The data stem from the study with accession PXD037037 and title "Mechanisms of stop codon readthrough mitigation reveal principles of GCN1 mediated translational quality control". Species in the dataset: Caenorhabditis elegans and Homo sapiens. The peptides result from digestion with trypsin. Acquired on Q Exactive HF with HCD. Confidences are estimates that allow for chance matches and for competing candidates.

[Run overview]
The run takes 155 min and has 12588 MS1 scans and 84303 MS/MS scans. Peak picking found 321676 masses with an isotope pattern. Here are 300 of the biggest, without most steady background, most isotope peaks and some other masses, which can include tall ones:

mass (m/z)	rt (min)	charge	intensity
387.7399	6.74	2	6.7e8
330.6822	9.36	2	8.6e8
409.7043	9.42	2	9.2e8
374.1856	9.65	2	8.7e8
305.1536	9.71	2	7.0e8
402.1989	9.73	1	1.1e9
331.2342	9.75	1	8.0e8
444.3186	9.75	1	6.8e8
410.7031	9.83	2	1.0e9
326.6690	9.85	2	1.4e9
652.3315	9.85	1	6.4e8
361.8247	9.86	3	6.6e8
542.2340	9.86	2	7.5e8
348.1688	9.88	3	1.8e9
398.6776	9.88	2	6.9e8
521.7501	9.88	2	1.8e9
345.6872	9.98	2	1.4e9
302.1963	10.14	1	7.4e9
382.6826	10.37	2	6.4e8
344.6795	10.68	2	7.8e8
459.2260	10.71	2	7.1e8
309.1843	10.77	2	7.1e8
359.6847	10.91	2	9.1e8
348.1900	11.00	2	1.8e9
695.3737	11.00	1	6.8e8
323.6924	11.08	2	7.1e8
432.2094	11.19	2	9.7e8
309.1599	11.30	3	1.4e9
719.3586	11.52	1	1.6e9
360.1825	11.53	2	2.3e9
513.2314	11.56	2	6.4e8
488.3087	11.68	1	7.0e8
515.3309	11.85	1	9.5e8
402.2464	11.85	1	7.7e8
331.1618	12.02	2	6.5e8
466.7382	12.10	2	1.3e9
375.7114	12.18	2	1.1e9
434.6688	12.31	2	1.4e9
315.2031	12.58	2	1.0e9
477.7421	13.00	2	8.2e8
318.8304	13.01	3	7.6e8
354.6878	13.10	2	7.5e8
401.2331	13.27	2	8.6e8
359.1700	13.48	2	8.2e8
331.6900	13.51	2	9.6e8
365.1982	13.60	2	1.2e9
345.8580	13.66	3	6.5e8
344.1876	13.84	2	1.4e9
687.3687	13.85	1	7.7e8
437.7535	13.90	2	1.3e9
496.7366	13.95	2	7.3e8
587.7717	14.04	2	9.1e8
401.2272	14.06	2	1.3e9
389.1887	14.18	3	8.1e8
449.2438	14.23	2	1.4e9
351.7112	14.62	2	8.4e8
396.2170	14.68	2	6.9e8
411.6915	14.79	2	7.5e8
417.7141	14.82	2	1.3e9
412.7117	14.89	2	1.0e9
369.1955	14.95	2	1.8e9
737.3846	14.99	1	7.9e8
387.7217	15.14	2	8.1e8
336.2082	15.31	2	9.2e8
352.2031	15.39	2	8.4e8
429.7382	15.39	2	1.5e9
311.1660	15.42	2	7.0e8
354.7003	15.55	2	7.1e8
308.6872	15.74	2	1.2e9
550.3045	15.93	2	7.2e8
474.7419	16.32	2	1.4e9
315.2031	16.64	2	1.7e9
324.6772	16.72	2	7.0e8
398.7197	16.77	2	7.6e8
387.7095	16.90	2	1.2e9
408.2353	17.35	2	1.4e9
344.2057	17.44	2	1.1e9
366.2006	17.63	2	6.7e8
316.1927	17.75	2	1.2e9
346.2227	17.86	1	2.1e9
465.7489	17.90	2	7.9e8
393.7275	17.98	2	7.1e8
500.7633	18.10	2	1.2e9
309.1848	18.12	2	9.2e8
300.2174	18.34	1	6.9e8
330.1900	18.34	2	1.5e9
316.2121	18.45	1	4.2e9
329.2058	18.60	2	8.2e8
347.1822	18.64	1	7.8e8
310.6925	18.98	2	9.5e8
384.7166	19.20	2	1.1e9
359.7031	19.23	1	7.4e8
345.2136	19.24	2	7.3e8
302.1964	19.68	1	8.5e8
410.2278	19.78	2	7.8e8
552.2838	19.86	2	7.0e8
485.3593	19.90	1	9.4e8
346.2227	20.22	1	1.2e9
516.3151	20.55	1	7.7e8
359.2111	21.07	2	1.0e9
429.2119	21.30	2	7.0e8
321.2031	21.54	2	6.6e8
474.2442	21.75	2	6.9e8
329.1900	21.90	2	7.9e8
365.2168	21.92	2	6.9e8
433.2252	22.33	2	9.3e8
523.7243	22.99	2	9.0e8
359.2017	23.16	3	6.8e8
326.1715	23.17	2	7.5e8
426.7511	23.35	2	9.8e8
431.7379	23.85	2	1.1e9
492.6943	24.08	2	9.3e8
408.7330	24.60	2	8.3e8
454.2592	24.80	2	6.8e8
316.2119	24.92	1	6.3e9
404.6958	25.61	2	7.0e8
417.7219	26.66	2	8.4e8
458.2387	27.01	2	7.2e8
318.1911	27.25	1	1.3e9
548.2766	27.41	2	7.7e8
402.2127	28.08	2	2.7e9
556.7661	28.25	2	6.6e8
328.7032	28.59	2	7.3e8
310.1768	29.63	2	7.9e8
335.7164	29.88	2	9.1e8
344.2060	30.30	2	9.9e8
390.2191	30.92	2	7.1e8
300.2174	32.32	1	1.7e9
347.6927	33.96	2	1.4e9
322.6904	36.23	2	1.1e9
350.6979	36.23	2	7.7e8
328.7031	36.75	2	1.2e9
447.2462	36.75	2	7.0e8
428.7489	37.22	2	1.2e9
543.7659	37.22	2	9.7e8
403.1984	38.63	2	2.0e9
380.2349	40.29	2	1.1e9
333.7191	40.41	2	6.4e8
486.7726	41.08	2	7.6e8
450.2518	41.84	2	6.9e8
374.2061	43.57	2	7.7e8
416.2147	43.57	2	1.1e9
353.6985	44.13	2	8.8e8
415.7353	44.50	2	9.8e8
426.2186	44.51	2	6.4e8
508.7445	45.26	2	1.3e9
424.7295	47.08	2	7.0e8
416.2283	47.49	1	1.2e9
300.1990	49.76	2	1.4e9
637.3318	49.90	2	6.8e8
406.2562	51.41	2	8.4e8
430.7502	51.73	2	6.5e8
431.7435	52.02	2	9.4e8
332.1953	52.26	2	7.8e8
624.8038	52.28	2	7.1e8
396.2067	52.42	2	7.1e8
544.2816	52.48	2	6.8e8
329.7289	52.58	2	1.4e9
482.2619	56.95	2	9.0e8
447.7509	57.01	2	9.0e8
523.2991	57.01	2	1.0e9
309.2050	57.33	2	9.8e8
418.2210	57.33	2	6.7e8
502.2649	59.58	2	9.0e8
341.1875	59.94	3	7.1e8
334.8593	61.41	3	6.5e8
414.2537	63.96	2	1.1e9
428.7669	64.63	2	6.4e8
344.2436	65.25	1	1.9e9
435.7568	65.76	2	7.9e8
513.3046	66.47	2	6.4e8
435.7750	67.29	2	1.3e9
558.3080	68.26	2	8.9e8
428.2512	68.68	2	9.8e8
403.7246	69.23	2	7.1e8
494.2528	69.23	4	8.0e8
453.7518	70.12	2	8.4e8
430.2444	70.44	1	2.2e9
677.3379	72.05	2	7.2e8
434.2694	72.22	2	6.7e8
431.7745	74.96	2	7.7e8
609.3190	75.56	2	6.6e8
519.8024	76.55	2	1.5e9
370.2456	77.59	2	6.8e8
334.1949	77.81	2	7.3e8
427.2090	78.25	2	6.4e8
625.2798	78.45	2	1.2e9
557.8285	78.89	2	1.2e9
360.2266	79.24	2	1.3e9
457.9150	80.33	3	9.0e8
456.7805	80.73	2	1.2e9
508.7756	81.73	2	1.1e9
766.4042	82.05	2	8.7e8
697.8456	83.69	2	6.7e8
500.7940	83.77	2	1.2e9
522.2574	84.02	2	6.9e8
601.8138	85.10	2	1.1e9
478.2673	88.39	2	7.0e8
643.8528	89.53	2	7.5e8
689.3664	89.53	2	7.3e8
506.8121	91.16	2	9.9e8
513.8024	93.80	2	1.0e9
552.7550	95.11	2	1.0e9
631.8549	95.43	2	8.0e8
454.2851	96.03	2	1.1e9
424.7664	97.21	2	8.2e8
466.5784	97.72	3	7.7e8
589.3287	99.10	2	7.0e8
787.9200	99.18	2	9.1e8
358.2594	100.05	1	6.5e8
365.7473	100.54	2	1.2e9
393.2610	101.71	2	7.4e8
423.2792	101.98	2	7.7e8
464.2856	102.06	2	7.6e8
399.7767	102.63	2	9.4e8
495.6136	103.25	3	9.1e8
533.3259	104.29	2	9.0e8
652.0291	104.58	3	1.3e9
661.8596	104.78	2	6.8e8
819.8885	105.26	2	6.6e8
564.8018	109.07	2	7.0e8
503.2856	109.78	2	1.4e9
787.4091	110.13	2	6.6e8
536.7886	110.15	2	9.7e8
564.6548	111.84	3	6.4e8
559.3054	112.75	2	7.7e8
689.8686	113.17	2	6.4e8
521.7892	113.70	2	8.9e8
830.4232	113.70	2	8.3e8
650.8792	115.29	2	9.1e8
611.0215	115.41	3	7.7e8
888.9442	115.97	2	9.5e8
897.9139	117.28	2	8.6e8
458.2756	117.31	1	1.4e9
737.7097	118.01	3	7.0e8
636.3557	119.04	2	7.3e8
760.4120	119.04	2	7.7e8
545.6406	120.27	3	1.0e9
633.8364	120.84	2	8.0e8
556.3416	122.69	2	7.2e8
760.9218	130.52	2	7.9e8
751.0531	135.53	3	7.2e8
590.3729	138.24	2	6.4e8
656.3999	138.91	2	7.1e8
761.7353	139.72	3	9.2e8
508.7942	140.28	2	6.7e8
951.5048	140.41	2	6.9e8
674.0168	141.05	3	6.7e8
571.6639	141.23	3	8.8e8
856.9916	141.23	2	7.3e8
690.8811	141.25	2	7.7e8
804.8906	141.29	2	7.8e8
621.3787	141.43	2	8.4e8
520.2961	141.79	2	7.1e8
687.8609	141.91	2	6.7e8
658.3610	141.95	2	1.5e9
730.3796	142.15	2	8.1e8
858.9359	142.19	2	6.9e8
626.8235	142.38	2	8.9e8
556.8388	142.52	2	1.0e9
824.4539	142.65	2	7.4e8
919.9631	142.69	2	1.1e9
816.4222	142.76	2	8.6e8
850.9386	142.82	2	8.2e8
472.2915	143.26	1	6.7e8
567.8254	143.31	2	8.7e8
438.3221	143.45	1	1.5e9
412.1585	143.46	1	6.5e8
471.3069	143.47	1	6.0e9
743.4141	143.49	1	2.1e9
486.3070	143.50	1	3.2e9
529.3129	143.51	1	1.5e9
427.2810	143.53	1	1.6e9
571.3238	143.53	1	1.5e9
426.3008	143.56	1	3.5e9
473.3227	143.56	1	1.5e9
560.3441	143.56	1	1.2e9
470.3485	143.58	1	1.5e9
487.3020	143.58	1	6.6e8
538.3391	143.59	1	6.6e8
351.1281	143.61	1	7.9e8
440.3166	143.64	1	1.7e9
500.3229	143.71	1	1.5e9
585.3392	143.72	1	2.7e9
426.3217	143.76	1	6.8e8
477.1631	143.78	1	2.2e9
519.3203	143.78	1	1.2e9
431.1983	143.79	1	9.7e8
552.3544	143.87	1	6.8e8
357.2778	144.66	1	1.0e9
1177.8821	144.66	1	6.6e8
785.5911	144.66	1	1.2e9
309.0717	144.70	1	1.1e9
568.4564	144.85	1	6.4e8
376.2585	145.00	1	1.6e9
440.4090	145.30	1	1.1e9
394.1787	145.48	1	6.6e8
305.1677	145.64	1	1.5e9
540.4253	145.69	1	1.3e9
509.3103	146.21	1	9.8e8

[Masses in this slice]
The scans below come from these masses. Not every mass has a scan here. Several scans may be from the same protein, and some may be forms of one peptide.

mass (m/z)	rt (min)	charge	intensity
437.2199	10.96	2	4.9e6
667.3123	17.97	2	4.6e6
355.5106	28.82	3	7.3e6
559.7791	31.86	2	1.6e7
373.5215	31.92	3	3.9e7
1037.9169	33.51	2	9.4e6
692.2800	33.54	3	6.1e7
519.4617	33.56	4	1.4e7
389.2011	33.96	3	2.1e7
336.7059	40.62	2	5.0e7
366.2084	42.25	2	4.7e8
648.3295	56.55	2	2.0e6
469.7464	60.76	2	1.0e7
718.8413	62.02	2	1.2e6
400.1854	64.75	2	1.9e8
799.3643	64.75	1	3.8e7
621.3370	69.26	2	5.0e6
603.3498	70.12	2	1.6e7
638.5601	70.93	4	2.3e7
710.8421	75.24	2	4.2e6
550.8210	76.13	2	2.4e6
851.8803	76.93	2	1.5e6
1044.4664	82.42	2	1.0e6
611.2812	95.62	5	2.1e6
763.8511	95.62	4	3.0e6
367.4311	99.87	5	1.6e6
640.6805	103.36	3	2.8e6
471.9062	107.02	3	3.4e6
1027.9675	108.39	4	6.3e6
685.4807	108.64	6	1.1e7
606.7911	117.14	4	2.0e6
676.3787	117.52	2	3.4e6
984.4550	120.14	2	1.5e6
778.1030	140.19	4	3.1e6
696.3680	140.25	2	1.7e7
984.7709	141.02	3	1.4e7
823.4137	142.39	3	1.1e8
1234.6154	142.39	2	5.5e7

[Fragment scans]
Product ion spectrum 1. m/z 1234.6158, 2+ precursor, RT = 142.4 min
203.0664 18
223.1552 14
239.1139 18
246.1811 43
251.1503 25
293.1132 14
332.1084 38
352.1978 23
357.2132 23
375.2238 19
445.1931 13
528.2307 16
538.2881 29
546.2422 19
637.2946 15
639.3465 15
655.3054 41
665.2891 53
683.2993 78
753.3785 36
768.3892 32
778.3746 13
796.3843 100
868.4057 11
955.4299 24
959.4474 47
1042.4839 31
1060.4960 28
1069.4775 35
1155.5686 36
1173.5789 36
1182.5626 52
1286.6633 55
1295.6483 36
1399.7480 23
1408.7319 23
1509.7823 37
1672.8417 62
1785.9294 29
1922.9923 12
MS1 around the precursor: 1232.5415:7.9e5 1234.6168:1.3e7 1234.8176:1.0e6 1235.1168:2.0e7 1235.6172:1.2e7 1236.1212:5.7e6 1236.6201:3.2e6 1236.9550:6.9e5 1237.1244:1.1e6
Putative IDs: {"SDELTHLYTLILNSDNTYEVK": 0.99}
Source protein: Calreticulin (crt-1, P27798)
Annotation:
mz,ion
203.0664,b2
223.1552,HL-28 internal
239.1139,TH internal
246.1811,y2
251.1503,HL internal
293.1132,YE internal
332.1084,b3
352.1978,LTH internal
357.2132,y3-18
375.2238,y3
445.1931,b4
528.2307,b5-18
538.2881,y4
546.2422,b5
655.3054,a6
665.2891,b6-18
683.2993,b6
753.3785,y6
768.3892,a7
778.3746,b7-18
796.3843,b7
868.4057,y7
955.4299,y8
959.4474,b8
1042.4839,b9-18
1060.4960,b9
1069.4775,y9
1155.5686,b10-18
1173.5789,b10
1182.5626,y10
1286.6633,b11
1295.6483,y11
1399.7480,b12
1408.7319,y12
1509.7823,y13
1672.8417,y14
1785.9294,y15
1922.9923,y16

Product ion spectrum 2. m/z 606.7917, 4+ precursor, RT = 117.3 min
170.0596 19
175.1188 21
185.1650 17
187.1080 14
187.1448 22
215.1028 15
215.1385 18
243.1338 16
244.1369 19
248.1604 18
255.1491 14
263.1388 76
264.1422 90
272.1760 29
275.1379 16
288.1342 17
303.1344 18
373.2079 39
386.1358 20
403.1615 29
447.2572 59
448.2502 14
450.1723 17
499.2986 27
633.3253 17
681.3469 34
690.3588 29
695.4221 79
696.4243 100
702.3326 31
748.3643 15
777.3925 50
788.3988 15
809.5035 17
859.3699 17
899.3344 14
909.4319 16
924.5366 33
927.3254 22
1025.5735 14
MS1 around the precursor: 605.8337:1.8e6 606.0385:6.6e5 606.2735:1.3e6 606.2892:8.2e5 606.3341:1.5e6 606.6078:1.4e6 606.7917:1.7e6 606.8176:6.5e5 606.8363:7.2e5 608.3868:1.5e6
Putative IDs: no confident match

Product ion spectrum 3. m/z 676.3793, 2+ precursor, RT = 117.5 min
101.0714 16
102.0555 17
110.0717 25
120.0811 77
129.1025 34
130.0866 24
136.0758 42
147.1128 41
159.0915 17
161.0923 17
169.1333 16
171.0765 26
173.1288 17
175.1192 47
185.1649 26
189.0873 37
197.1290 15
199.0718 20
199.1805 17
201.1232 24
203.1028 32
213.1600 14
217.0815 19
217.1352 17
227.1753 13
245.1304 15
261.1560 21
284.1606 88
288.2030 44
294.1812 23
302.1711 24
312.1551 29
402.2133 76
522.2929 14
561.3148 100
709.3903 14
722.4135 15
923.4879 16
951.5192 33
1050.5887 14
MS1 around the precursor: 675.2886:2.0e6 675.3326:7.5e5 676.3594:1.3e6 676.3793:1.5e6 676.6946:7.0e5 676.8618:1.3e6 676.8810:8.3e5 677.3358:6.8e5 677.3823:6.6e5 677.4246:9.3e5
Putative IDs: {"STLVTQSIVEFK": 0.99}
Source protein: Tropomodulin (unc-94, O01479)
Annotation:
mz,ion
101.0714,Imm-Q
102.0555,Imm-E
120.0811,Imm-F
129.1025,y1-18
130.0866,y1-17
147.1128,y1
161.0923,a2
171.0765,b2-18
189.0873,b2
284.1606,b3-18
294.1812,y2
302.1711,b3
522.2929,y4
722.4135,y6
951.5192,y8
1050.5887,y9

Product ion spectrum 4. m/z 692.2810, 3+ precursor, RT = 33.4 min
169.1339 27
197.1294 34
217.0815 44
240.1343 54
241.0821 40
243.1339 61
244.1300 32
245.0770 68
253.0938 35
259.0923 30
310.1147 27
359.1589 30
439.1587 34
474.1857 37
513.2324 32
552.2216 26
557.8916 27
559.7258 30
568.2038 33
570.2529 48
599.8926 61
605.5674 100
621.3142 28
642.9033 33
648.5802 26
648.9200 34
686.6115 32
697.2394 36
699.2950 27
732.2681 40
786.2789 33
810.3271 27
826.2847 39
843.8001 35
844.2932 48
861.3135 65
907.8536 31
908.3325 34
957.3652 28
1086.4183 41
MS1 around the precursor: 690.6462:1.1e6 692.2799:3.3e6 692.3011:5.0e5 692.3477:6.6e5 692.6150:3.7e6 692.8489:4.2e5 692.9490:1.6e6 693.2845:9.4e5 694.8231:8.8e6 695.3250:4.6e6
Putative IDs: {"KDDDEEEKEEEEGHDEL": 0.99}
Source protein: Calreticulin (crt-1, P27798)
Annotation:
mz,ion
243.1339,y2-18
244.1300,b2
310.1147,GHD internal
359.1589,b3
439.1587,EGHD internal
474.1857,b4
513.2324,y4
559.7258,b9^2+
570.2529,y5
686.6115,precursor-17^3+
699.2950,y6
732.2681,b6
810.3271,y7-18
844.2932,b7-17
861.3135,b7
907.8536,b15^2+
957.3652,y8
1086.4183,y9

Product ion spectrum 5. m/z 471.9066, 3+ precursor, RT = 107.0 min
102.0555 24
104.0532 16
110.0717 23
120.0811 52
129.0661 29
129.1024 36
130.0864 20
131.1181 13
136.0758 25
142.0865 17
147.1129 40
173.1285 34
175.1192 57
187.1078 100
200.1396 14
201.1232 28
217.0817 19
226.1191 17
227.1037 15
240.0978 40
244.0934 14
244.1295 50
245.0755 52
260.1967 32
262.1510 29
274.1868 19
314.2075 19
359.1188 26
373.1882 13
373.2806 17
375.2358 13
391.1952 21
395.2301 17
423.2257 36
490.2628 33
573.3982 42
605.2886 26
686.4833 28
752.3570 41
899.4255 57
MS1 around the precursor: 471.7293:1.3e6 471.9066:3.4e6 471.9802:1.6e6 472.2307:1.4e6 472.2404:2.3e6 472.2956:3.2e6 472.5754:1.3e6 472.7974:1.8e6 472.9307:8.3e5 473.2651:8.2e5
Putative IDs: {"LSAGK[Carboxymethyl]FFDVESR": 0.70}
Source protein: Calreticulin (crt-1, P27798), if the peptide is right
Annotation:
mz,ion
102.0555,Imm-E
120.0811,Imm-F
173.1285,a2
175.1192,y1
201.1232,b2
262.1510,y2
391.1952,y3
490.2628,y4
605.2886,y5
752.3570,y6
899.4255,y7

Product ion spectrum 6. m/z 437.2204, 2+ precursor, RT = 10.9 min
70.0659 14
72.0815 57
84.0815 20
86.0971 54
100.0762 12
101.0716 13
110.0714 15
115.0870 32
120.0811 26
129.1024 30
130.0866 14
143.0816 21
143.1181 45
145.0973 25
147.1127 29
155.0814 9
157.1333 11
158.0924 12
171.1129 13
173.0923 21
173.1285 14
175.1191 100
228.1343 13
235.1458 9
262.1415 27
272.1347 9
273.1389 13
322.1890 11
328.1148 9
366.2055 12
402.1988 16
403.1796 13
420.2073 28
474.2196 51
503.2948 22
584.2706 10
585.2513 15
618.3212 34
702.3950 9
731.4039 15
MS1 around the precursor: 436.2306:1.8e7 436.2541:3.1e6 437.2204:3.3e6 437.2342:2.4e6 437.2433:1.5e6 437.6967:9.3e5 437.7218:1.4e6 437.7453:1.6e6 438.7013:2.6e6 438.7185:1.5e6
Putative IDs: {"ATVQPDDK": 0.80}
Source protein: Neprilysin-2 (nep-2, O44857), if the peptide is right
Annotation:
mz,ion
70.0659,Imm-P
72.0815,Imm-V
84.0815,Imm-K-17
101.0716,Imm-Q
129.1024,y1-18
130.0866,y1-17
145.0973,a2
147.1127,y1
155.0814,b2-18
173.0923,b2
262.1415,y2
328.1148,PDD internal
474.2196,y4
584.2706,y5-18
585.2513,y5-17

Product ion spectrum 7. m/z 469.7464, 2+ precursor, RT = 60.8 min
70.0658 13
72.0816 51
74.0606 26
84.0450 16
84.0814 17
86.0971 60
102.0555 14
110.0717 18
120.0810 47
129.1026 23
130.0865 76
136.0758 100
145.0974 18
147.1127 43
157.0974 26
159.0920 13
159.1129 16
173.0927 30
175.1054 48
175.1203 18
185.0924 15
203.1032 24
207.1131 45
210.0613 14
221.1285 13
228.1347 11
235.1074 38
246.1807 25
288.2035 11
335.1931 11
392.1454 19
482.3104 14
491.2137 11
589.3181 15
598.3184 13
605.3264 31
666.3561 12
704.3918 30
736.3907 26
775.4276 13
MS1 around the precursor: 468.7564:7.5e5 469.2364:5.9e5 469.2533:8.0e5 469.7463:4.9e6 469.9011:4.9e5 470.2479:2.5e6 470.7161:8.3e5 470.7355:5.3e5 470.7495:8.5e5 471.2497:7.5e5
Putative IDs: {"TTFDEVVK": 0.98}
Source protein: Neprilysin-2 (nep-2, O44857)
Annotation:
mz,ion
72.0816,Imm-V
74.0606,a1
84.0450,Imm-E-18
84.0814,Imm-K-17
102.0555,Imm-E
120.0810,Imm-F
129.1026,y1-18
130.0865,y1-17
147.1127,y1
175.1054,a2
185.0924,b2-18
203.1032,b2
246.1807,y2
392.1454,FDE internal
491.2137,FDEV internal
589.3181,y5
736.3907,y6

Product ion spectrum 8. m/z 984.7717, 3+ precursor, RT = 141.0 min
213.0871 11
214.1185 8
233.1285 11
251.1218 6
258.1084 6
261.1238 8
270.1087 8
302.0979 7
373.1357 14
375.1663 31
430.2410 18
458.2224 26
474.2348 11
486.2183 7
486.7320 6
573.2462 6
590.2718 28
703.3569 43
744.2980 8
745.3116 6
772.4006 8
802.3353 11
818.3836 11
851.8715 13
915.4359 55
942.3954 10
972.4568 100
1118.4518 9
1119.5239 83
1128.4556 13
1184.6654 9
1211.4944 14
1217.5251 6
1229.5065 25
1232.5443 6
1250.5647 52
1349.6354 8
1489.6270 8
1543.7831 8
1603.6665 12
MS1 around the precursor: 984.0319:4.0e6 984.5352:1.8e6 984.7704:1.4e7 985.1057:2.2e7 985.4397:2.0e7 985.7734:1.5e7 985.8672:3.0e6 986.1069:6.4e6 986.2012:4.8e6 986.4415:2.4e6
Putative IDs: {"ADADLGDFHGETPYNVMFGPDIC[Carbamidomethyl]GPTR": 0.99}
Source protein: Calreticulin (crt-1, P27798)
Annotation:
mz,ion
213.0871,PD internal
214.1185,NV internal
233.1285,PY-28 internal
258.1084,b3
261.1238,PY internal
270.1087,GPD internal
302.0979,DAD internal
373.1357,b4
375.1663,PYN internal
430.2410,y4
458.2224,y8^2+
474.2348,PYNV internal
486.2183,b5
486.7320,y9^2+
573.2462,y5-17
590.2718,y5
703.3569,y6
745.3116,b14^2+
802.3353,b15^2+
818.3836,y7
851.8715,b16^2+
915.4359,y8
942.3954,b9
972.4568,y9
1119.5239,y10
1128.4556,b11
1211.4944,b12-18
1229.5065,b12
1232.5443,y11-18
1250.5647,y11
1349.6354,y12
1489.6270,b14
1603.6665,b15

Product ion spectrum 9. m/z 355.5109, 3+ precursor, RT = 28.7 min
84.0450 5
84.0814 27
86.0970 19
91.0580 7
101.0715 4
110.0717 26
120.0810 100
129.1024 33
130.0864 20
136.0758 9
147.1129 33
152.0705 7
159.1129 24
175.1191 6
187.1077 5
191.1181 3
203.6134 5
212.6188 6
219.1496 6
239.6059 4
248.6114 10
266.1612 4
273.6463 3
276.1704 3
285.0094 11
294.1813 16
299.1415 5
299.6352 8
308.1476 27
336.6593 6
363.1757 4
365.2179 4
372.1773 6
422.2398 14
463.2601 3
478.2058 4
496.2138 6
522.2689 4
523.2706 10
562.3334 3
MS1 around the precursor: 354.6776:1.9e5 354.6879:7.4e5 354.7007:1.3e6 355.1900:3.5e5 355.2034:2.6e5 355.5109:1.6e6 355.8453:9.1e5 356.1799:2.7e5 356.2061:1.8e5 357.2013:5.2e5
Putative IDs: {"HKDDFGAFK": 0.99}
Source protein: Calreticulin (crt-1, P27798)
Annotation:
mz,ion
84.0814,Imm-K-17
110.0717,Imm-H
120.0810,Imm-F
129.1024,y1-18
130.0864,y1-17
147.1129,y1
239.6059,b4-18^2+
248.6114,b4^2+
266.1612,b2
276.1704,y2-18
294.1813,y2
363.1757,b3-18
365.2179,y3
422.2398,y4
478.2058,b4-18
496.2138,b4

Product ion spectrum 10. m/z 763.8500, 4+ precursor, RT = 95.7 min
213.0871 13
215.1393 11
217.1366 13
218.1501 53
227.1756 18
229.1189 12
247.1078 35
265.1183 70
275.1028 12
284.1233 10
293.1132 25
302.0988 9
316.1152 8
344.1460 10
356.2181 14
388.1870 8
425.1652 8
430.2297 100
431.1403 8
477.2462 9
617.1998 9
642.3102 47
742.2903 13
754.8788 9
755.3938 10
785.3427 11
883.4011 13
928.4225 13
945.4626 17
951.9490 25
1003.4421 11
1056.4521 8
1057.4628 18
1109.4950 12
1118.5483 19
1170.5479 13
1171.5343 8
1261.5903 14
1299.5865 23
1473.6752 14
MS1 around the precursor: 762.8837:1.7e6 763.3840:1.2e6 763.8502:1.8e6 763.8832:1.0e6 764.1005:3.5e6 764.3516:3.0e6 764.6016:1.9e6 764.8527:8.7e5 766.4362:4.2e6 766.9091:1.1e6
Putative IDs: {"EYIDDAEDAKPEDWEKPEHIPDPDAK": 0.90}
Source protein: Calreticulin (crt-1, P27798)
Annotation:
mz,ion
213.0871,PD internal
218.1501,y2
229.1189,ID internal
265.1183,a2
275.1028,b2-18
284.1233,PDA internal
293.1132,b2
302.0988,DDA internal
316.1152,DAE internal
344.1460,IDD internal
388.1870,b3-18
425.1652,PDPD internal
430.2297,y4
431.1403,DDAE internal
477.2462,PEHI internal
642.3102,y6
755.3938,y7
785.3427,PEDWEK internal
951.9490,y16^2+
1118.5483,y10

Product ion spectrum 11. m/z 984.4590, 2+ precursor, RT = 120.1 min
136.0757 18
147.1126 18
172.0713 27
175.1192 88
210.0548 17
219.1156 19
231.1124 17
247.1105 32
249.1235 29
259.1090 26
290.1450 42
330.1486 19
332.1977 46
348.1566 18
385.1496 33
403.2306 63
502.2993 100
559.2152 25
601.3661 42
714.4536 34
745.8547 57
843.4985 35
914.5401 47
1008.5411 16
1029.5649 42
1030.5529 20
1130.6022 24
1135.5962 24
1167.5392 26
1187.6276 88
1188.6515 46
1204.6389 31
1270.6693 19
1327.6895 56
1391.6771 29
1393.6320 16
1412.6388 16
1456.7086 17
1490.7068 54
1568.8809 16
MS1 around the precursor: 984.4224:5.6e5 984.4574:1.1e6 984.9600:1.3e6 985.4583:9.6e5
Putative IDs: {"EFGNEGM[Oxidation]GTDAELVVLDR": 0.99}
Source protein: Syntaxin-binding protein 1 (uncp-18, O44412)
Annotation:
mz,ion
172.0713,GN internal
175.1192,y1
249.1235,a2
259.1090,b2-18
290.1450,y2
403.2306,y3
502.2993,y4
559.2152,b5-18
601.3661,y5
714.4536,y6
843.4985,y7
914.5401,y8
1029.5649,y9
1130.6022,y10
1187.6276,y11
1270.6693,y12-64
1327.6895,y13-64
1391.6771,y13

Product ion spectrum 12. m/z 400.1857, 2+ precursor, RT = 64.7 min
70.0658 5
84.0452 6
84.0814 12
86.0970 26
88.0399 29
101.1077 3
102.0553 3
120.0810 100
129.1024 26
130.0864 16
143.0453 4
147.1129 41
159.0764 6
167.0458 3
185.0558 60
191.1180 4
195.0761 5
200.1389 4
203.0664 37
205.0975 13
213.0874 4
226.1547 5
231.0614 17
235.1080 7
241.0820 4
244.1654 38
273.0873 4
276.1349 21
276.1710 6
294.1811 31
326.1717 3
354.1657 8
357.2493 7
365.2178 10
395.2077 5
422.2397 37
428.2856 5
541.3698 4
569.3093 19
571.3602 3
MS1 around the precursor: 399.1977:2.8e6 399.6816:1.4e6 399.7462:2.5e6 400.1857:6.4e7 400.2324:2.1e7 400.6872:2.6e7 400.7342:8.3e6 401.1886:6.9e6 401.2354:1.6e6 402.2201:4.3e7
Relative to scan 9, this peptide measures about 265.15 Da lighter. The peaks in common include scan 9's y1, y2, y3 and y4. Moved by the same mass: scan 9's b4 to 231.0614 (b2 here).
Putative IDs: {"DDFGAFK": 0.99}
Source protein: Calreticulin (crt-1, P27798)
Annotation:
mz,ion
84.0814,Imm-K-17
88.0399,a1
101.1077,Imm-K
120.0810,Imm-F
129.1024,y1-18
130.0864,y1-17
147.1129,y1
203.0664,a2
205.0975,FG internal
231.0614,b2
276.1349,FGA internal
276.1710,y2-18
294.1811,y2
365.2178,y3
422.2397,y4
569.3093,y5

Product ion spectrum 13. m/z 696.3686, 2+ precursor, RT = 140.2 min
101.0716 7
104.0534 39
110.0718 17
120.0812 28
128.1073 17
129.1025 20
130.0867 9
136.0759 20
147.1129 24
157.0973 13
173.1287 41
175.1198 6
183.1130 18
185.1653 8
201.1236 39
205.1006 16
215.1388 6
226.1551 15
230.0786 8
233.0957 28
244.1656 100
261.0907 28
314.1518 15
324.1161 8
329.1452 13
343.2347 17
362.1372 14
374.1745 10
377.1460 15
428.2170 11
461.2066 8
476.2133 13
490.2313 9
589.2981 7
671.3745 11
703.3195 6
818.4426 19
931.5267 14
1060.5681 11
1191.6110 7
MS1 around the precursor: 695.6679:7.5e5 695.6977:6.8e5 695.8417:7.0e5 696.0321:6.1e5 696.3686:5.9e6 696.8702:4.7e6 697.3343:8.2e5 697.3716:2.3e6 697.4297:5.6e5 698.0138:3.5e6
Putative IDs: {"VTMELFNDVVPK": 0.99}
Source protein: Peptidyl-prolyl cis-trans isomerase 1 (cyn-1, P52009)
Annotation:
mz,ion
104.0534,Imm-M
120.0812,Imm-F
129.1025,y1-18
130.0867,y1-17
147.1129,y1
173.1287,a2
183.1130,b2-18
201.1236,b2
205.1006,TM-28 internal
226.1551,y2-18
230.0786,ND internal
233.0957,TM internal
244.1656,y2
261.0907,ME internal
314.1518,b3-18
329.1452,NDV internal
343.2347,y3
362.1372,TME internal
374.1745,MEL internal
377.1460,FND internal
428.2170,NDVV internal
461.2066,b4
476.2133,FNDV internal
490.2313,LFND internal
671.3745,y6
818.4426,y7
931.5267,y8
1060.5681,y9
1191.6110,y10

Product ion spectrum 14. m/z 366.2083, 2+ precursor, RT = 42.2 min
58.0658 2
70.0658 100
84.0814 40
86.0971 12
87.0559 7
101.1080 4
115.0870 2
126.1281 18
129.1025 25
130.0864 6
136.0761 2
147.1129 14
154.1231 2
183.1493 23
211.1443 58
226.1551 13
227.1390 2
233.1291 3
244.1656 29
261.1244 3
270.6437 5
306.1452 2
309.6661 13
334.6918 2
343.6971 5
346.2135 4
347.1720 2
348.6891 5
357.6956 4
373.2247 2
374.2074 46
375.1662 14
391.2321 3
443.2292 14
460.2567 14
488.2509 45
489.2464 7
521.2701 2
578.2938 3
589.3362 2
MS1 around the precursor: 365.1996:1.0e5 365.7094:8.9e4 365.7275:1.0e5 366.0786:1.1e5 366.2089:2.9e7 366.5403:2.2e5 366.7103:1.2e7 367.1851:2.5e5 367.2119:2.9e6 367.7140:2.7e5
Putative IDs: no confident match

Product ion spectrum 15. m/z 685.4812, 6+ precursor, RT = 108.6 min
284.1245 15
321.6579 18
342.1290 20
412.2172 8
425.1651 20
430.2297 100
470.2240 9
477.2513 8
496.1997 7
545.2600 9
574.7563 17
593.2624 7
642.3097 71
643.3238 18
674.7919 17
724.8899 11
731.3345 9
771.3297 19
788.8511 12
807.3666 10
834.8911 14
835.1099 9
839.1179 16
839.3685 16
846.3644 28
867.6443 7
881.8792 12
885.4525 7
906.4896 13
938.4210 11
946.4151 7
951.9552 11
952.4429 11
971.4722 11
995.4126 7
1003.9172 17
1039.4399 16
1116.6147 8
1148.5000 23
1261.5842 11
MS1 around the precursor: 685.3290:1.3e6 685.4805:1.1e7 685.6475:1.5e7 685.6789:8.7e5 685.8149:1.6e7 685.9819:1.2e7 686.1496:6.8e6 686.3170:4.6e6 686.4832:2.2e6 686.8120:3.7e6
Against scan 10, this peptide measures about 1055.47 Da heavier. Shared peaks include that scan's y4, y6 and y16^2+.
Putative IDs: {"KPEDWDEREYIDDAEDAKPEDWEKPEHIPDPDAK": 0.90}
Source protein: Calreticulin (crt-1, P27798)
Annotation:
mz,ion
284.1245,PDA internal
321.6579,y6^2+
342.1290,PED internal
412.2172,y4-18
425.1651,PDPD internal
430.2297,y4
470.2240,b4
545.2600,y5
593.2624,b9^2+
642.3097,y6
674.7919,b10^2+
731.3345,b11^2+
771.3297,b6
788.8511,b12^2+
846.3644,b13^2+
881.8792,b14^2+
951.9552,y16^2+
995.4126,b16-17^2+
1003.9172,b16^2+
1039.4399,b17^2+

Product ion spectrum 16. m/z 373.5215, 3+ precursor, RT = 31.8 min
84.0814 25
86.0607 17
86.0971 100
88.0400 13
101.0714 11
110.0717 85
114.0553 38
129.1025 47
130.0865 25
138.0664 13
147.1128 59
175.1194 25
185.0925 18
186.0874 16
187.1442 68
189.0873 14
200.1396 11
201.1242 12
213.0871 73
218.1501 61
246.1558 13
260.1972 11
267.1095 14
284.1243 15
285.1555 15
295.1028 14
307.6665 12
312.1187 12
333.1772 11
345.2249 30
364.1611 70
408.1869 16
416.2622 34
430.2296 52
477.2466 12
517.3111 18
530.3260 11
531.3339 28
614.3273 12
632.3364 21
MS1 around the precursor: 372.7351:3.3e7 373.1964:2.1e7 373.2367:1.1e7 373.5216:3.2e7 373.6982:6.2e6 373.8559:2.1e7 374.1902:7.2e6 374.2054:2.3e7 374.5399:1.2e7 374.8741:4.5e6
Putative IDs: {"PEHIPDPDAK": 0.99}
Source protein: Calreticulin (crt-1, P27798) (or a close relative)
Annotation:
mz,ion
84.0814,Imm-K-17
86.0971,Imm-L/I
88.0400,Imm-D
110.0717,Imm-H
129.1025,y1-18
130.0865,y1-17
147.1128,y1
185.0925,PD-28 internal
200.1396,y2-18
201.1242,y2-17
213.0871,PD internal
218.1501,y2
267.1095,EH internal
284.1243,PDA internal
333.1772,y3
364.1611,b3
430.2296,y4
477.2466,b4

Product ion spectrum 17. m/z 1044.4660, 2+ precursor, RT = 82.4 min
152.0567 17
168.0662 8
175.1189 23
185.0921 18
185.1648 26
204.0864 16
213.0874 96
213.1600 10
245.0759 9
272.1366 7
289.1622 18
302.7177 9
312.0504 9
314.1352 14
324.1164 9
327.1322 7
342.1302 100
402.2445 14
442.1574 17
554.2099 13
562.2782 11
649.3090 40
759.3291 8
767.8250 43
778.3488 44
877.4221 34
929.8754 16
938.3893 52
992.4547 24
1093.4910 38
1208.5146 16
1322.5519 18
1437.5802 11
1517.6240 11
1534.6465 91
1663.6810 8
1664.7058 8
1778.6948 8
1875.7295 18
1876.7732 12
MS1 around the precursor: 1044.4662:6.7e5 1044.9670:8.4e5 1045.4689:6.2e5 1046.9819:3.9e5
Putative IDs: {"IVPDEPDNDTDVESC[Carbamidomethyl]INR": 0.99}
Source protein: Tropomodulin (unc-94, O01479)
Annotation:
mz,ion
175.1189,y1
185.0921,PD-28 internal
185.1648,a2
213.0874,PD internal
213.1600,b2
245.0759,DE internal
272.1366,y2-17
289.1622,y2
324.1164,PDE-18 internal
327.1322,PDN internal
342.1302,PDE internal
402.2445,y3
442.1574,PDND internal
554.2099,PDEPD internal
562.2782,y4
649.3090,y5
767.8250,y13^2+
778.3488,y6
877.4221,y7
929.8754,y16-17^2+
938.3893,y16^2+
992.4547,y8
1093.4910,y9
1208.5146,y10
1322.5519,y11
1437.5802,y12
1517.6240,y13-17
1534.6465,y13
1663.6810,y14
1778.6948,y15

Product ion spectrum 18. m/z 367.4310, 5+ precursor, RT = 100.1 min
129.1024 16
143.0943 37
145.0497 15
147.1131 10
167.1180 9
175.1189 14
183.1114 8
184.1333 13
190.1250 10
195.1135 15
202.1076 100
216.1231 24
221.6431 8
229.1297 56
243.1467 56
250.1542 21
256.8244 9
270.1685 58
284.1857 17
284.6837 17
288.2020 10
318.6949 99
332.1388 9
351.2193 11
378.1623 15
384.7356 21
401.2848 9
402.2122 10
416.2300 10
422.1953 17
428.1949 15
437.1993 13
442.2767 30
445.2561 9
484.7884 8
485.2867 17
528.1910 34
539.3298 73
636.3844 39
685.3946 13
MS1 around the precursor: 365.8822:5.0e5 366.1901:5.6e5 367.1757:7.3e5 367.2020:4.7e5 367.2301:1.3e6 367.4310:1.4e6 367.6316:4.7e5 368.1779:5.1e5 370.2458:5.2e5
Putative IDs: none found

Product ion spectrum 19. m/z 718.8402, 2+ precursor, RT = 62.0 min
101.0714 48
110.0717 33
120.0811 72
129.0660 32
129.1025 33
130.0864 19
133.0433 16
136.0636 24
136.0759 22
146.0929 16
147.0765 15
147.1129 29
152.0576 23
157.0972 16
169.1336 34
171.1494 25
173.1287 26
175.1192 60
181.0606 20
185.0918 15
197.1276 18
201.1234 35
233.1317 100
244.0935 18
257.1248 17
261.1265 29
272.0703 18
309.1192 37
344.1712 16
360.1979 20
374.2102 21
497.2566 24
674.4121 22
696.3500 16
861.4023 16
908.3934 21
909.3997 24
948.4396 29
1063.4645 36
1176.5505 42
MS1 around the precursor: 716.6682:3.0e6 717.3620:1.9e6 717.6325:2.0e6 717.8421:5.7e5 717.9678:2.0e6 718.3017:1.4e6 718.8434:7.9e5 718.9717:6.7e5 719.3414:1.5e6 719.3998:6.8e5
Putative IDs: {"M[Oxidation]ILDSSENEINR": 0.90}
Source protein: Short-chain dehydrogenase/reductase 3 (dhs-4, O18030)
Annotation:
mz,ion
175.1192,y1
197.1276,b2-64
233.1317,a2
261.1265,b2
374.2102,b3
861.4023,y7
948.4396,y8
1063.4645,y9
1176.5505,y10

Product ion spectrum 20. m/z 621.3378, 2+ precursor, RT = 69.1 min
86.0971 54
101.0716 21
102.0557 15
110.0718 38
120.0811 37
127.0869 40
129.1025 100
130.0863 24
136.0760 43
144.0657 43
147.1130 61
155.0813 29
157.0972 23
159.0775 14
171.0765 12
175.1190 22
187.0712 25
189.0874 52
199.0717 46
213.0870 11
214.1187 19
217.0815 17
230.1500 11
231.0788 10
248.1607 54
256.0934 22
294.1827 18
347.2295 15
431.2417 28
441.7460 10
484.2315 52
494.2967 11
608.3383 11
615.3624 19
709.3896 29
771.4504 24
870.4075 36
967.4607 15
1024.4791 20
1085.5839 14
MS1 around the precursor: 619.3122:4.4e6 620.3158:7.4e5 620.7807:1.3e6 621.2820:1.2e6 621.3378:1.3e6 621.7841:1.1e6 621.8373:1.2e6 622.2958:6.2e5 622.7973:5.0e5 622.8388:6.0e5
Putative IDs: {"GVGEQGVALHFK": 0.99}
Source protein: Peptidyl-prolyl cis-trans isomerase 1 (cyn-1, P52009)
Annotation:
mz,ion
86.0971,Imm-L/I
101.0716,Imm-Q
102.0557,Imm-E
110.0718,Imm-H
120.0811,Imm-F
129.1025,a2
130.0863,y1-17
147.1130,y1
157.0972,b2
159.0775,GE-28 internal
187.0712,GE internal
214.1187,b3
294.1827,y2
431.2417,y3
441.7460,y8-17^2+
615.3624,y5
771.4504,y7
1085.5839,y10

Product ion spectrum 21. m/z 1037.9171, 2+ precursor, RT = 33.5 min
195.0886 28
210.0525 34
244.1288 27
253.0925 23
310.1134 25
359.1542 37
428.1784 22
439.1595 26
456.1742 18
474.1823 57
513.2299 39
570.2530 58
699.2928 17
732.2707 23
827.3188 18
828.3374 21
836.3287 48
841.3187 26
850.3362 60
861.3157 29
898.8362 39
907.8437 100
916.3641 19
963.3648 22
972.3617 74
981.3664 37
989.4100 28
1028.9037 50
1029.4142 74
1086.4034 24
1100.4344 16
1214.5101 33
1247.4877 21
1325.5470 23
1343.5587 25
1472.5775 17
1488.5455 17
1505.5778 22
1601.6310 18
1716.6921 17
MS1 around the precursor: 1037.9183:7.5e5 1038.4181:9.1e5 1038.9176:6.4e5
The same neutral mass as scan 4, in a different charge state and at about the same time. Shared peaks include scan 4's b4, b6, b7, b15^2+, y4, y5, y6 and y9.
Putative IDs: {"KDDDEEEKEEEEGHDEL": 0.99}
Source protein: Calreticulin (crt-1, P27798)
Annotation:
mz,ion
195.0886,GH internal
244.1288,b2
253.0925,HD internal
310.1134,GHD internal
359.1542,b3
439.1595,EGHD internal
456.1742,b4-18
474.1823,b4
513.2299,y4
570.2530,y5
699.2928,y6
732.2707,b6
828.3374,y7
841.3187,b14-18^2+
850.3362,b14^2+
861.3157,b7
898.8362,b15-18^2+
907.8437,b15^2+
916.3641,y15^2+
963.3648,b16-18^2+
972.3617,b16^2+
989.4100,b8
1028.9037,precursor-18^2+
1029.4142,precursor-17^2+
1086.4034,y9
1100.4344,b9-18
1214.5101,y10
1247.4877,b10
1325.5470,y11-18
1343.5587,y11
1472.5775,y12
1488.5455,b12-17
1505.5778,b12
1601.6310,y13
1716.6921,y14

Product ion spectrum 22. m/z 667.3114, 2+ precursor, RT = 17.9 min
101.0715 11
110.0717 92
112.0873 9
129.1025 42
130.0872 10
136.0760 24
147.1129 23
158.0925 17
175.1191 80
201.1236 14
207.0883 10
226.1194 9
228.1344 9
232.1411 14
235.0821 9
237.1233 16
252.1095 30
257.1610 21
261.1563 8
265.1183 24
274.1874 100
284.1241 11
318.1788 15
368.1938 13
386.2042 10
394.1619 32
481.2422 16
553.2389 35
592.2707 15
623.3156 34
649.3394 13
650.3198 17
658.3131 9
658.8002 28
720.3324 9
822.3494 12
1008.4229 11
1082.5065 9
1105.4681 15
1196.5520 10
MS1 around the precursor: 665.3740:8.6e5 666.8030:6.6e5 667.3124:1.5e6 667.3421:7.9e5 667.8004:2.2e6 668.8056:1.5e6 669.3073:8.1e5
Putative IDs: {"HNGTGGESIYGNK": 0.99}
Source protein: Peptidyl-prolyl cis-trans isomerase 1 (cyn-1, P52009)
Annotation:
mz,ion
110.0717,Imm-H
129.1025,y1-18
130.0872,y1-17
136.0760,Imm-Y
147.1129,y1
235.0821,b2-17
252.1095,b2
261.1563,y2
318.1788,y3
481.2422,y4
658.3131,precursor-18^2+
658.8002,precursor-17^2+
1082.5065,y11
1196.5520,y12

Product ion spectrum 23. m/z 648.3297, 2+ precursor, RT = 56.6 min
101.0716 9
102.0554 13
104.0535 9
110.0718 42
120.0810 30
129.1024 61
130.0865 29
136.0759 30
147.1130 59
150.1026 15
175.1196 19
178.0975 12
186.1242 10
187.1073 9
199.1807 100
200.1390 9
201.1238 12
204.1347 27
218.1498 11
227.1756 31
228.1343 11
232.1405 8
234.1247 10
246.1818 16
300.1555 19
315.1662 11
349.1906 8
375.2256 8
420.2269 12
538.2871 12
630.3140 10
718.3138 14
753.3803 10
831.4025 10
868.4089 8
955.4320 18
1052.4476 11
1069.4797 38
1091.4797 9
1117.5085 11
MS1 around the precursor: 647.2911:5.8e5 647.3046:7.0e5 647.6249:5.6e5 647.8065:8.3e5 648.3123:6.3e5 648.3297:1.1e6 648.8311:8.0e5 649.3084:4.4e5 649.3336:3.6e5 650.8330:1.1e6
Against scan 1, the neutral mass is about 1172.57 Da lighter. Shared peaks include that scan's y2, y3, y4, y6, y7, y8 and y9. Moved by the same mass: scan 1's b12 to 227.1756 (b2 here).
Putative IDs: {"ILNSDNTYEVK": 0.99}
Source protein: Calreticulin (crt-1, P27798)
Annotation:
mz,ion
102.0554,Imm-E
129.1024,y1-18
130.0865,y1-17
136.0759,Imm-Y
147.1130,y1
199.1807,a2
200.1390,LN-28 internal
227.1756,b2
228.1343,LN internal
246.1818,y2
315.1662,LNS internal
375.2256,y3
538.2871,y4
753.3803,y6
868.4089,y7
955.4320,y8
1052.4476,y9-17
1069.4797,y9

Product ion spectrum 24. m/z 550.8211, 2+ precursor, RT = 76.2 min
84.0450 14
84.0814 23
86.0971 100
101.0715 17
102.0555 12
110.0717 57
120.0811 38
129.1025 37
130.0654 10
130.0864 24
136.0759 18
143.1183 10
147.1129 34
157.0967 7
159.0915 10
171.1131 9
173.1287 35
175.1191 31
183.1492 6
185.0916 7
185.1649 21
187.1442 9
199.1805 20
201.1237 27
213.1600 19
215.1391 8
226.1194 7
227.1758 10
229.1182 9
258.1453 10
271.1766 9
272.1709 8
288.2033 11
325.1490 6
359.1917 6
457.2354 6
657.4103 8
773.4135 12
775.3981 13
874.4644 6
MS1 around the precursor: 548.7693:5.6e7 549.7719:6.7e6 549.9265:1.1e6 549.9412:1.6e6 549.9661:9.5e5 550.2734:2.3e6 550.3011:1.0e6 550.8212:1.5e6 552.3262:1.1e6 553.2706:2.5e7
Putative IDs: {"VLITGAGN[Deamidated]GLGK": 0.45, "LITPSVVSER": 0.05}
More than one peptide fits the precursor and some of the fragments.
Source protein: Short-chain dehydrogenase/reductase 3 (dhs-4, O18030), if the peptide is right
Annotation under the best match:
mz,ion
84.0814,Imm-K-17
86.0971,Imm-L/I
129.1025,y1-18
130.0864,y1-17
147.1129,y1
185.1649,a2
213.1600,b2
775.3981,y9

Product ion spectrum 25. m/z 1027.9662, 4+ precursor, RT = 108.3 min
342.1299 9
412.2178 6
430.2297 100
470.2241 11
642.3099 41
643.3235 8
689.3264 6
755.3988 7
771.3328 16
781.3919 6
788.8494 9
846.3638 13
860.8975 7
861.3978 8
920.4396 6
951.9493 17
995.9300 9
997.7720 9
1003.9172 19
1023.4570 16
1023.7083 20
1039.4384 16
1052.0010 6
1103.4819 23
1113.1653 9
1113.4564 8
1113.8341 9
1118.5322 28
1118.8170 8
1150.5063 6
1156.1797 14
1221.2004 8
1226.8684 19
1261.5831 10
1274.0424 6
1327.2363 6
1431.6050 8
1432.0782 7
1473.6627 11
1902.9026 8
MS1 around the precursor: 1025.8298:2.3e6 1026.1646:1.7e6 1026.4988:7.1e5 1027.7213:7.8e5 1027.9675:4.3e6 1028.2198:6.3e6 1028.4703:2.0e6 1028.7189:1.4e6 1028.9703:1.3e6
Putative IDs: {"KPEDWDEREYIDDAEDAKPEDWEKPEHIPDPDAK at M+1": 0.90}
Source protein: Calreticulin (crt-1, P27798)
Annotation:
mz,ion
342.1299,PED internal
412.2178,y4-18
430.2297,y4
470.2241,b4
642.3099,y6
689.3264,PEHIPD internal
755.3988,y7
771.3328,b6
781.3919,y13^2+
788.8494,b12^2+
846.3638,b13^2+
951.9493,y16^2+
1003.9172,b16^2+
1023.4570,precursor-17^4+
1023.7083,precursor-17^4+ iso1
1039.4384,b17^2+
1103.4819,b18^2+
1113.1653,y28^3+
1156.1797,b28^3+
1226.8684,b30^3+
1274.0424,b21^2+
1327.2363,y33^3+
1431.6050,b23^2+
1902.9026,y16

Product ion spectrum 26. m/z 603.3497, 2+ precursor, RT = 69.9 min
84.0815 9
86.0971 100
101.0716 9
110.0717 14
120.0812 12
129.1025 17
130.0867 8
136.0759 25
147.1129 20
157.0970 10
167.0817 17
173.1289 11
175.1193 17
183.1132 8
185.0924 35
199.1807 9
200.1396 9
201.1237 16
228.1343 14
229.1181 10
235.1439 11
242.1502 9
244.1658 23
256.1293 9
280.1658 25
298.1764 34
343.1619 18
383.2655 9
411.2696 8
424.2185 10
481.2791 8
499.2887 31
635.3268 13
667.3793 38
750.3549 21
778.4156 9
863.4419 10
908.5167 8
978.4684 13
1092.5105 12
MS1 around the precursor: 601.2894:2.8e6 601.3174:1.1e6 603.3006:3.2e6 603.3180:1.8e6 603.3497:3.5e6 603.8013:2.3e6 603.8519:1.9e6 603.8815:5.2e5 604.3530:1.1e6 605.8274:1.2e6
Putative IDs: {"PSILQPAPGTPK": 0.99}
Source protein: Nuclear Pore complex Protein (npp-9, Q86G90)
Annotation:
mz,ion
84.0815,Imm-K-17
86.0971,Imm-L/I
101.0716,Imm-Q
129.1025,y1-18
130.0867,y1-17
147.1129,y1
157.0970,a2
167.0817,b2-18
173.1289,SI-28 internal
183.1132,SI-18 internal
185.0924,b2
201.1237,SI internal
242.1502,LQ internal
244.1658,y2
256.1293,PGT internal
280.1658,b3-18
298.1764,b3
424.2185,PAPGT internal
481.2791,y5-18
499.2887,y5
667.3793,y7
778.4156,y8-17
908.5167,y9

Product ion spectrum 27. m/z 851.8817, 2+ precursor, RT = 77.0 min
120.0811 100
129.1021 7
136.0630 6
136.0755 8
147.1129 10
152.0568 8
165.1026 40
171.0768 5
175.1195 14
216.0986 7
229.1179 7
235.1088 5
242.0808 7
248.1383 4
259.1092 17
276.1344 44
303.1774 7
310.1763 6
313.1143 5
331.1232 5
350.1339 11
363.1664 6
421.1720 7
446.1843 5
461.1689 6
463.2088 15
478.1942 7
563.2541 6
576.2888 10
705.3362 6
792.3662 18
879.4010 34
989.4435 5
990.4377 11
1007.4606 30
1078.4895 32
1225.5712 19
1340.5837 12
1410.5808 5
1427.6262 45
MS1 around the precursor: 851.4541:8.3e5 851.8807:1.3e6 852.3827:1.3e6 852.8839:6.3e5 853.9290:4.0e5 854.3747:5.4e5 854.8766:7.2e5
Putative IDs: {"FQSDFAQSSEIC[Carbamidomethyl]QR": 0.99}
Source protein: Syntaxin-binding protein 1 (uncp-18, O44412)
Annotation:
mz,ion
120.0811,Imm-F
175.1195,y1
216.0986,QS internal
248.1383,a2
259.1092,b2-17
276.1344,b2
303.1774,y2
313.1143,QSD-18 internal
331.1232,QSD internal
350.1339,SDF internal
363.1664,b3
421.1720,SDFA internal
446.1843,y3-17
461.1689,b4-17
463.2088,y3
478.1942,b4
576.2888,y4
705.3362,y5
792.3662,y6
879.4010,y7
989.4435,y8-18
990.4377,y8-17
1007.4606,y8
1078.4895,y9
1225.5712,y10
1340.5837,y11
1427.6262,y12

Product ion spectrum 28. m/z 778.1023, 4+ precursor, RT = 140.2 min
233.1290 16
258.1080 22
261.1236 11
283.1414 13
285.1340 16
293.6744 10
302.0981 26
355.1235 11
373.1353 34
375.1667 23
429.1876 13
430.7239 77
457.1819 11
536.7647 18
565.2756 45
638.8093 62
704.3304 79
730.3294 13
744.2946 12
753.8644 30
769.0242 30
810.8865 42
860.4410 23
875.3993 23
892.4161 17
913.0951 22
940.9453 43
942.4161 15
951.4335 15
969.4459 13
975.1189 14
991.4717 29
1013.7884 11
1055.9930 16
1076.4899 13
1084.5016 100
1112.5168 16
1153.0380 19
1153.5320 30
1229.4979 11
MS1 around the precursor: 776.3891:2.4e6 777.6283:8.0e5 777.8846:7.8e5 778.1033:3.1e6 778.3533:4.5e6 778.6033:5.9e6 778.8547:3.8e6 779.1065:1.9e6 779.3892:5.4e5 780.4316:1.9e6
Putative IDs: unidentified

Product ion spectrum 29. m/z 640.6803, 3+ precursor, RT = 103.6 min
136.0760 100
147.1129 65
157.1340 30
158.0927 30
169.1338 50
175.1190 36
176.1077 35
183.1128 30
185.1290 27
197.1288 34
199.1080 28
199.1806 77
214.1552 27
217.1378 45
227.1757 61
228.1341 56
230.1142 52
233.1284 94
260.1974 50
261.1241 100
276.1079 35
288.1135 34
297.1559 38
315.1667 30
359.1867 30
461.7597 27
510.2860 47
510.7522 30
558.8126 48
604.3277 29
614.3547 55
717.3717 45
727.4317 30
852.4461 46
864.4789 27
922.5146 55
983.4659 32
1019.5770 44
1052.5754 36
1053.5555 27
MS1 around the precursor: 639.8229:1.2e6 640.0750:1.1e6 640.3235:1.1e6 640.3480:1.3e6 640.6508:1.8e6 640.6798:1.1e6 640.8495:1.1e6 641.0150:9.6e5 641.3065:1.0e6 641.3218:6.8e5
Putative IDs: {"LLHHTDIPESEFQIIK": 0.90}
Source protein: Syntaxin-binding protein 1 (uncp-18, O44412)
Annotation:
mz,ion
147.1129,y1
199.1806,a2
227.1757,b2
260.1974,y2
359.1867,b6^2+
717.3717,b6
864.4789,y7

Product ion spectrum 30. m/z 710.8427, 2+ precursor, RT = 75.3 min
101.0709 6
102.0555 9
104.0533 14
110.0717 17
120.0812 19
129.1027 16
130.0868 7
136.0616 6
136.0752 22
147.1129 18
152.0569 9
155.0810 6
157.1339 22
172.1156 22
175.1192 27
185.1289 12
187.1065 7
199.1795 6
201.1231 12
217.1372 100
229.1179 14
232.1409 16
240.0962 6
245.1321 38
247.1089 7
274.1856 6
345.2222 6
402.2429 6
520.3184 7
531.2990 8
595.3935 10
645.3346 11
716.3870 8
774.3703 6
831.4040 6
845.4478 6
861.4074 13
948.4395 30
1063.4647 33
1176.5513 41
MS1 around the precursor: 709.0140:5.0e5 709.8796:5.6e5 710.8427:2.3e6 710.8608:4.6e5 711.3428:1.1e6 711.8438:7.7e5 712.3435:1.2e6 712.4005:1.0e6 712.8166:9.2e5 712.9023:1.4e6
Against scan 19, the neutral mass is about 15.99 Da lighter. Shared peaks include that scan's y1, y7, y8, y9 and y10. Moved by the same mass: that scan's b2 to 245.1321.
Putative IDs: {"MILDSSENEINR": 0.99}
Source protein: Short-chain dehydrogenase/reductase 3 (dhs-4, O18030)
Annotation:
mz,ion
102.0555,Imm-E
104.0533,Imm-M
175.1192,y1
201.1231,LD-28 internal
217.1372,a2
229.1179,LD internal
245.1321,b2
402.2429,y3
645.3346,y5
774.3703,y6
861.4074,y7
948.4395,y8
1063.4647,y9
1176.5513,y10

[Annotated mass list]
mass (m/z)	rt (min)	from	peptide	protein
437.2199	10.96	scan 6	ATVQPDDK (uncertain)	nep-2, if the peptide is right
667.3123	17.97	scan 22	HNGTGGESIYGNK	cyn-1
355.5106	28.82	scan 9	HKDDFGAFK	crt-1
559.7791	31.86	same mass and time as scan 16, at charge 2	PEHIPDPDAK	crt-1 (or a close relative)
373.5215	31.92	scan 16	PEHIPDPDAK	crt-1 (or a close relative)
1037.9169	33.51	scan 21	KDDDEEEKEEEEGHDEL	crt-1
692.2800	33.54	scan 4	KDDDEEEKEEEEGHDEL	crt-1
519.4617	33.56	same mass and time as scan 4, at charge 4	KDDDEEEKEEEEGHDEL	crt-1
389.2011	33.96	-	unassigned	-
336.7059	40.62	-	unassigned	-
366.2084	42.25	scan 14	unassigned	-
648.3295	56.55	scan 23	ILNSDNTYEVK	crt-1
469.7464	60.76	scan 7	TTFDEVVK	nep-2
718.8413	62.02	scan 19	M[Oxidation]ILDSSENEINR	dhs-4
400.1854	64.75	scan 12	DDFGAFK	crt-1
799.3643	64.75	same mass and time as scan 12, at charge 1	DDFGAFK	crt-1
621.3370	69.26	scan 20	GVGEQGVALHFK	cyn-1
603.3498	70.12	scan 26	PSILQPAPGTPK	npp-9
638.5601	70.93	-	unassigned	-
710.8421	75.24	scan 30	MILDSSENEINR	dhs-4
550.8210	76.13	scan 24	VLITGAGN[Deamidated]GLGK (only a guess)	dhs-4, if the peptide is right
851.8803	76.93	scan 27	FQSDFAQSSEIC[Carbamidomethyl]QR	uncp-18
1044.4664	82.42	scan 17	IVPDEPDNDTDVESC[Carbamidomethyl]INR	unc-94
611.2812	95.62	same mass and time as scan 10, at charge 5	EYIDDAEDAKPEDWEKPEHIPDPDAK	crt-1
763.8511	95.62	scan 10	EYIDDAEDAKPEDWEKPEHIPDPDAK	crt-1
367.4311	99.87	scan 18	unassigned	-
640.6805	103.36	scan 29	LLHHTDIPESEFQIIK	uncp-18
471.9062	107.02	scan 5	LSAGK[Carboxymethyl]FFDVESR (uncertain)	crt-1, if the peptide is right
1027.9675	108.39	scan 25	KPEDWDEREYIDDAEDAKPEDWEKPEHIPDPDAK at M+1	crt-1
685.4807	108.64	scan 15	KPEDWDEREYIDDAEDAKPEDWEKPEHIPDPDAK	crt-1
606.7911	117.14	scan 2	unassigned	-
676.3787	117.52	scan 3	STLVTQSIVEFK	unc-94
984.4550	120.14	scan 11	EFGNEGM[Oxidation]GTDAELVVLDR	uncp-18
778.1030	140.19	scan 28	unassigned	-
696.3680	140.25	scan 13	VTMELFNDVVPK	cyn-1
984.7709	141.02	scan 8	ADADLGDFHGETPYNVMFGPDIC[Carbamidomethyl]GPTR	crt-1
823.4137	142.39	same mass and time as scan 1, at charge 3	SDELTHLYTLILNSDNTYEVK	crt-1
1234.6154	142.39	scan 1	SDELTHLYTLILNSDNTYEVK	crt-1

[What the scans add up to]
- Scans 1, 4, 8, 9, 10, 12, 15, 16, 21, 23 and 25: 9 peptides of Calreticulin (crt-1, P27798). These scans cover residues 37-45, 111-137, 160-180, 210-243 and 379-395 of its 395 residues. 1 of the peptides could also come from a close relative. Scan 5 may belong here too.
- Scans 3 and 17: 2 peptides of Tropomodulin (unc-94, O01479). These scans cover residues 213-230 and 316-327 of its 392 residues.
- Scans 11, 27 and 29: 3 peptides of Syntaxin-binding protein 1 (uncp-18, O44412). These scans cover residues 182-195, 202-219 and 410-425 of its 562 residues.
- Scans 13, 20 and 22: 3 peptides of Peptidyl-prolyl cis-trans isomerase 1 (cyn-1, P52009). These scans cover residues 38-49, 63-74 and 95-107 of its 192 residues.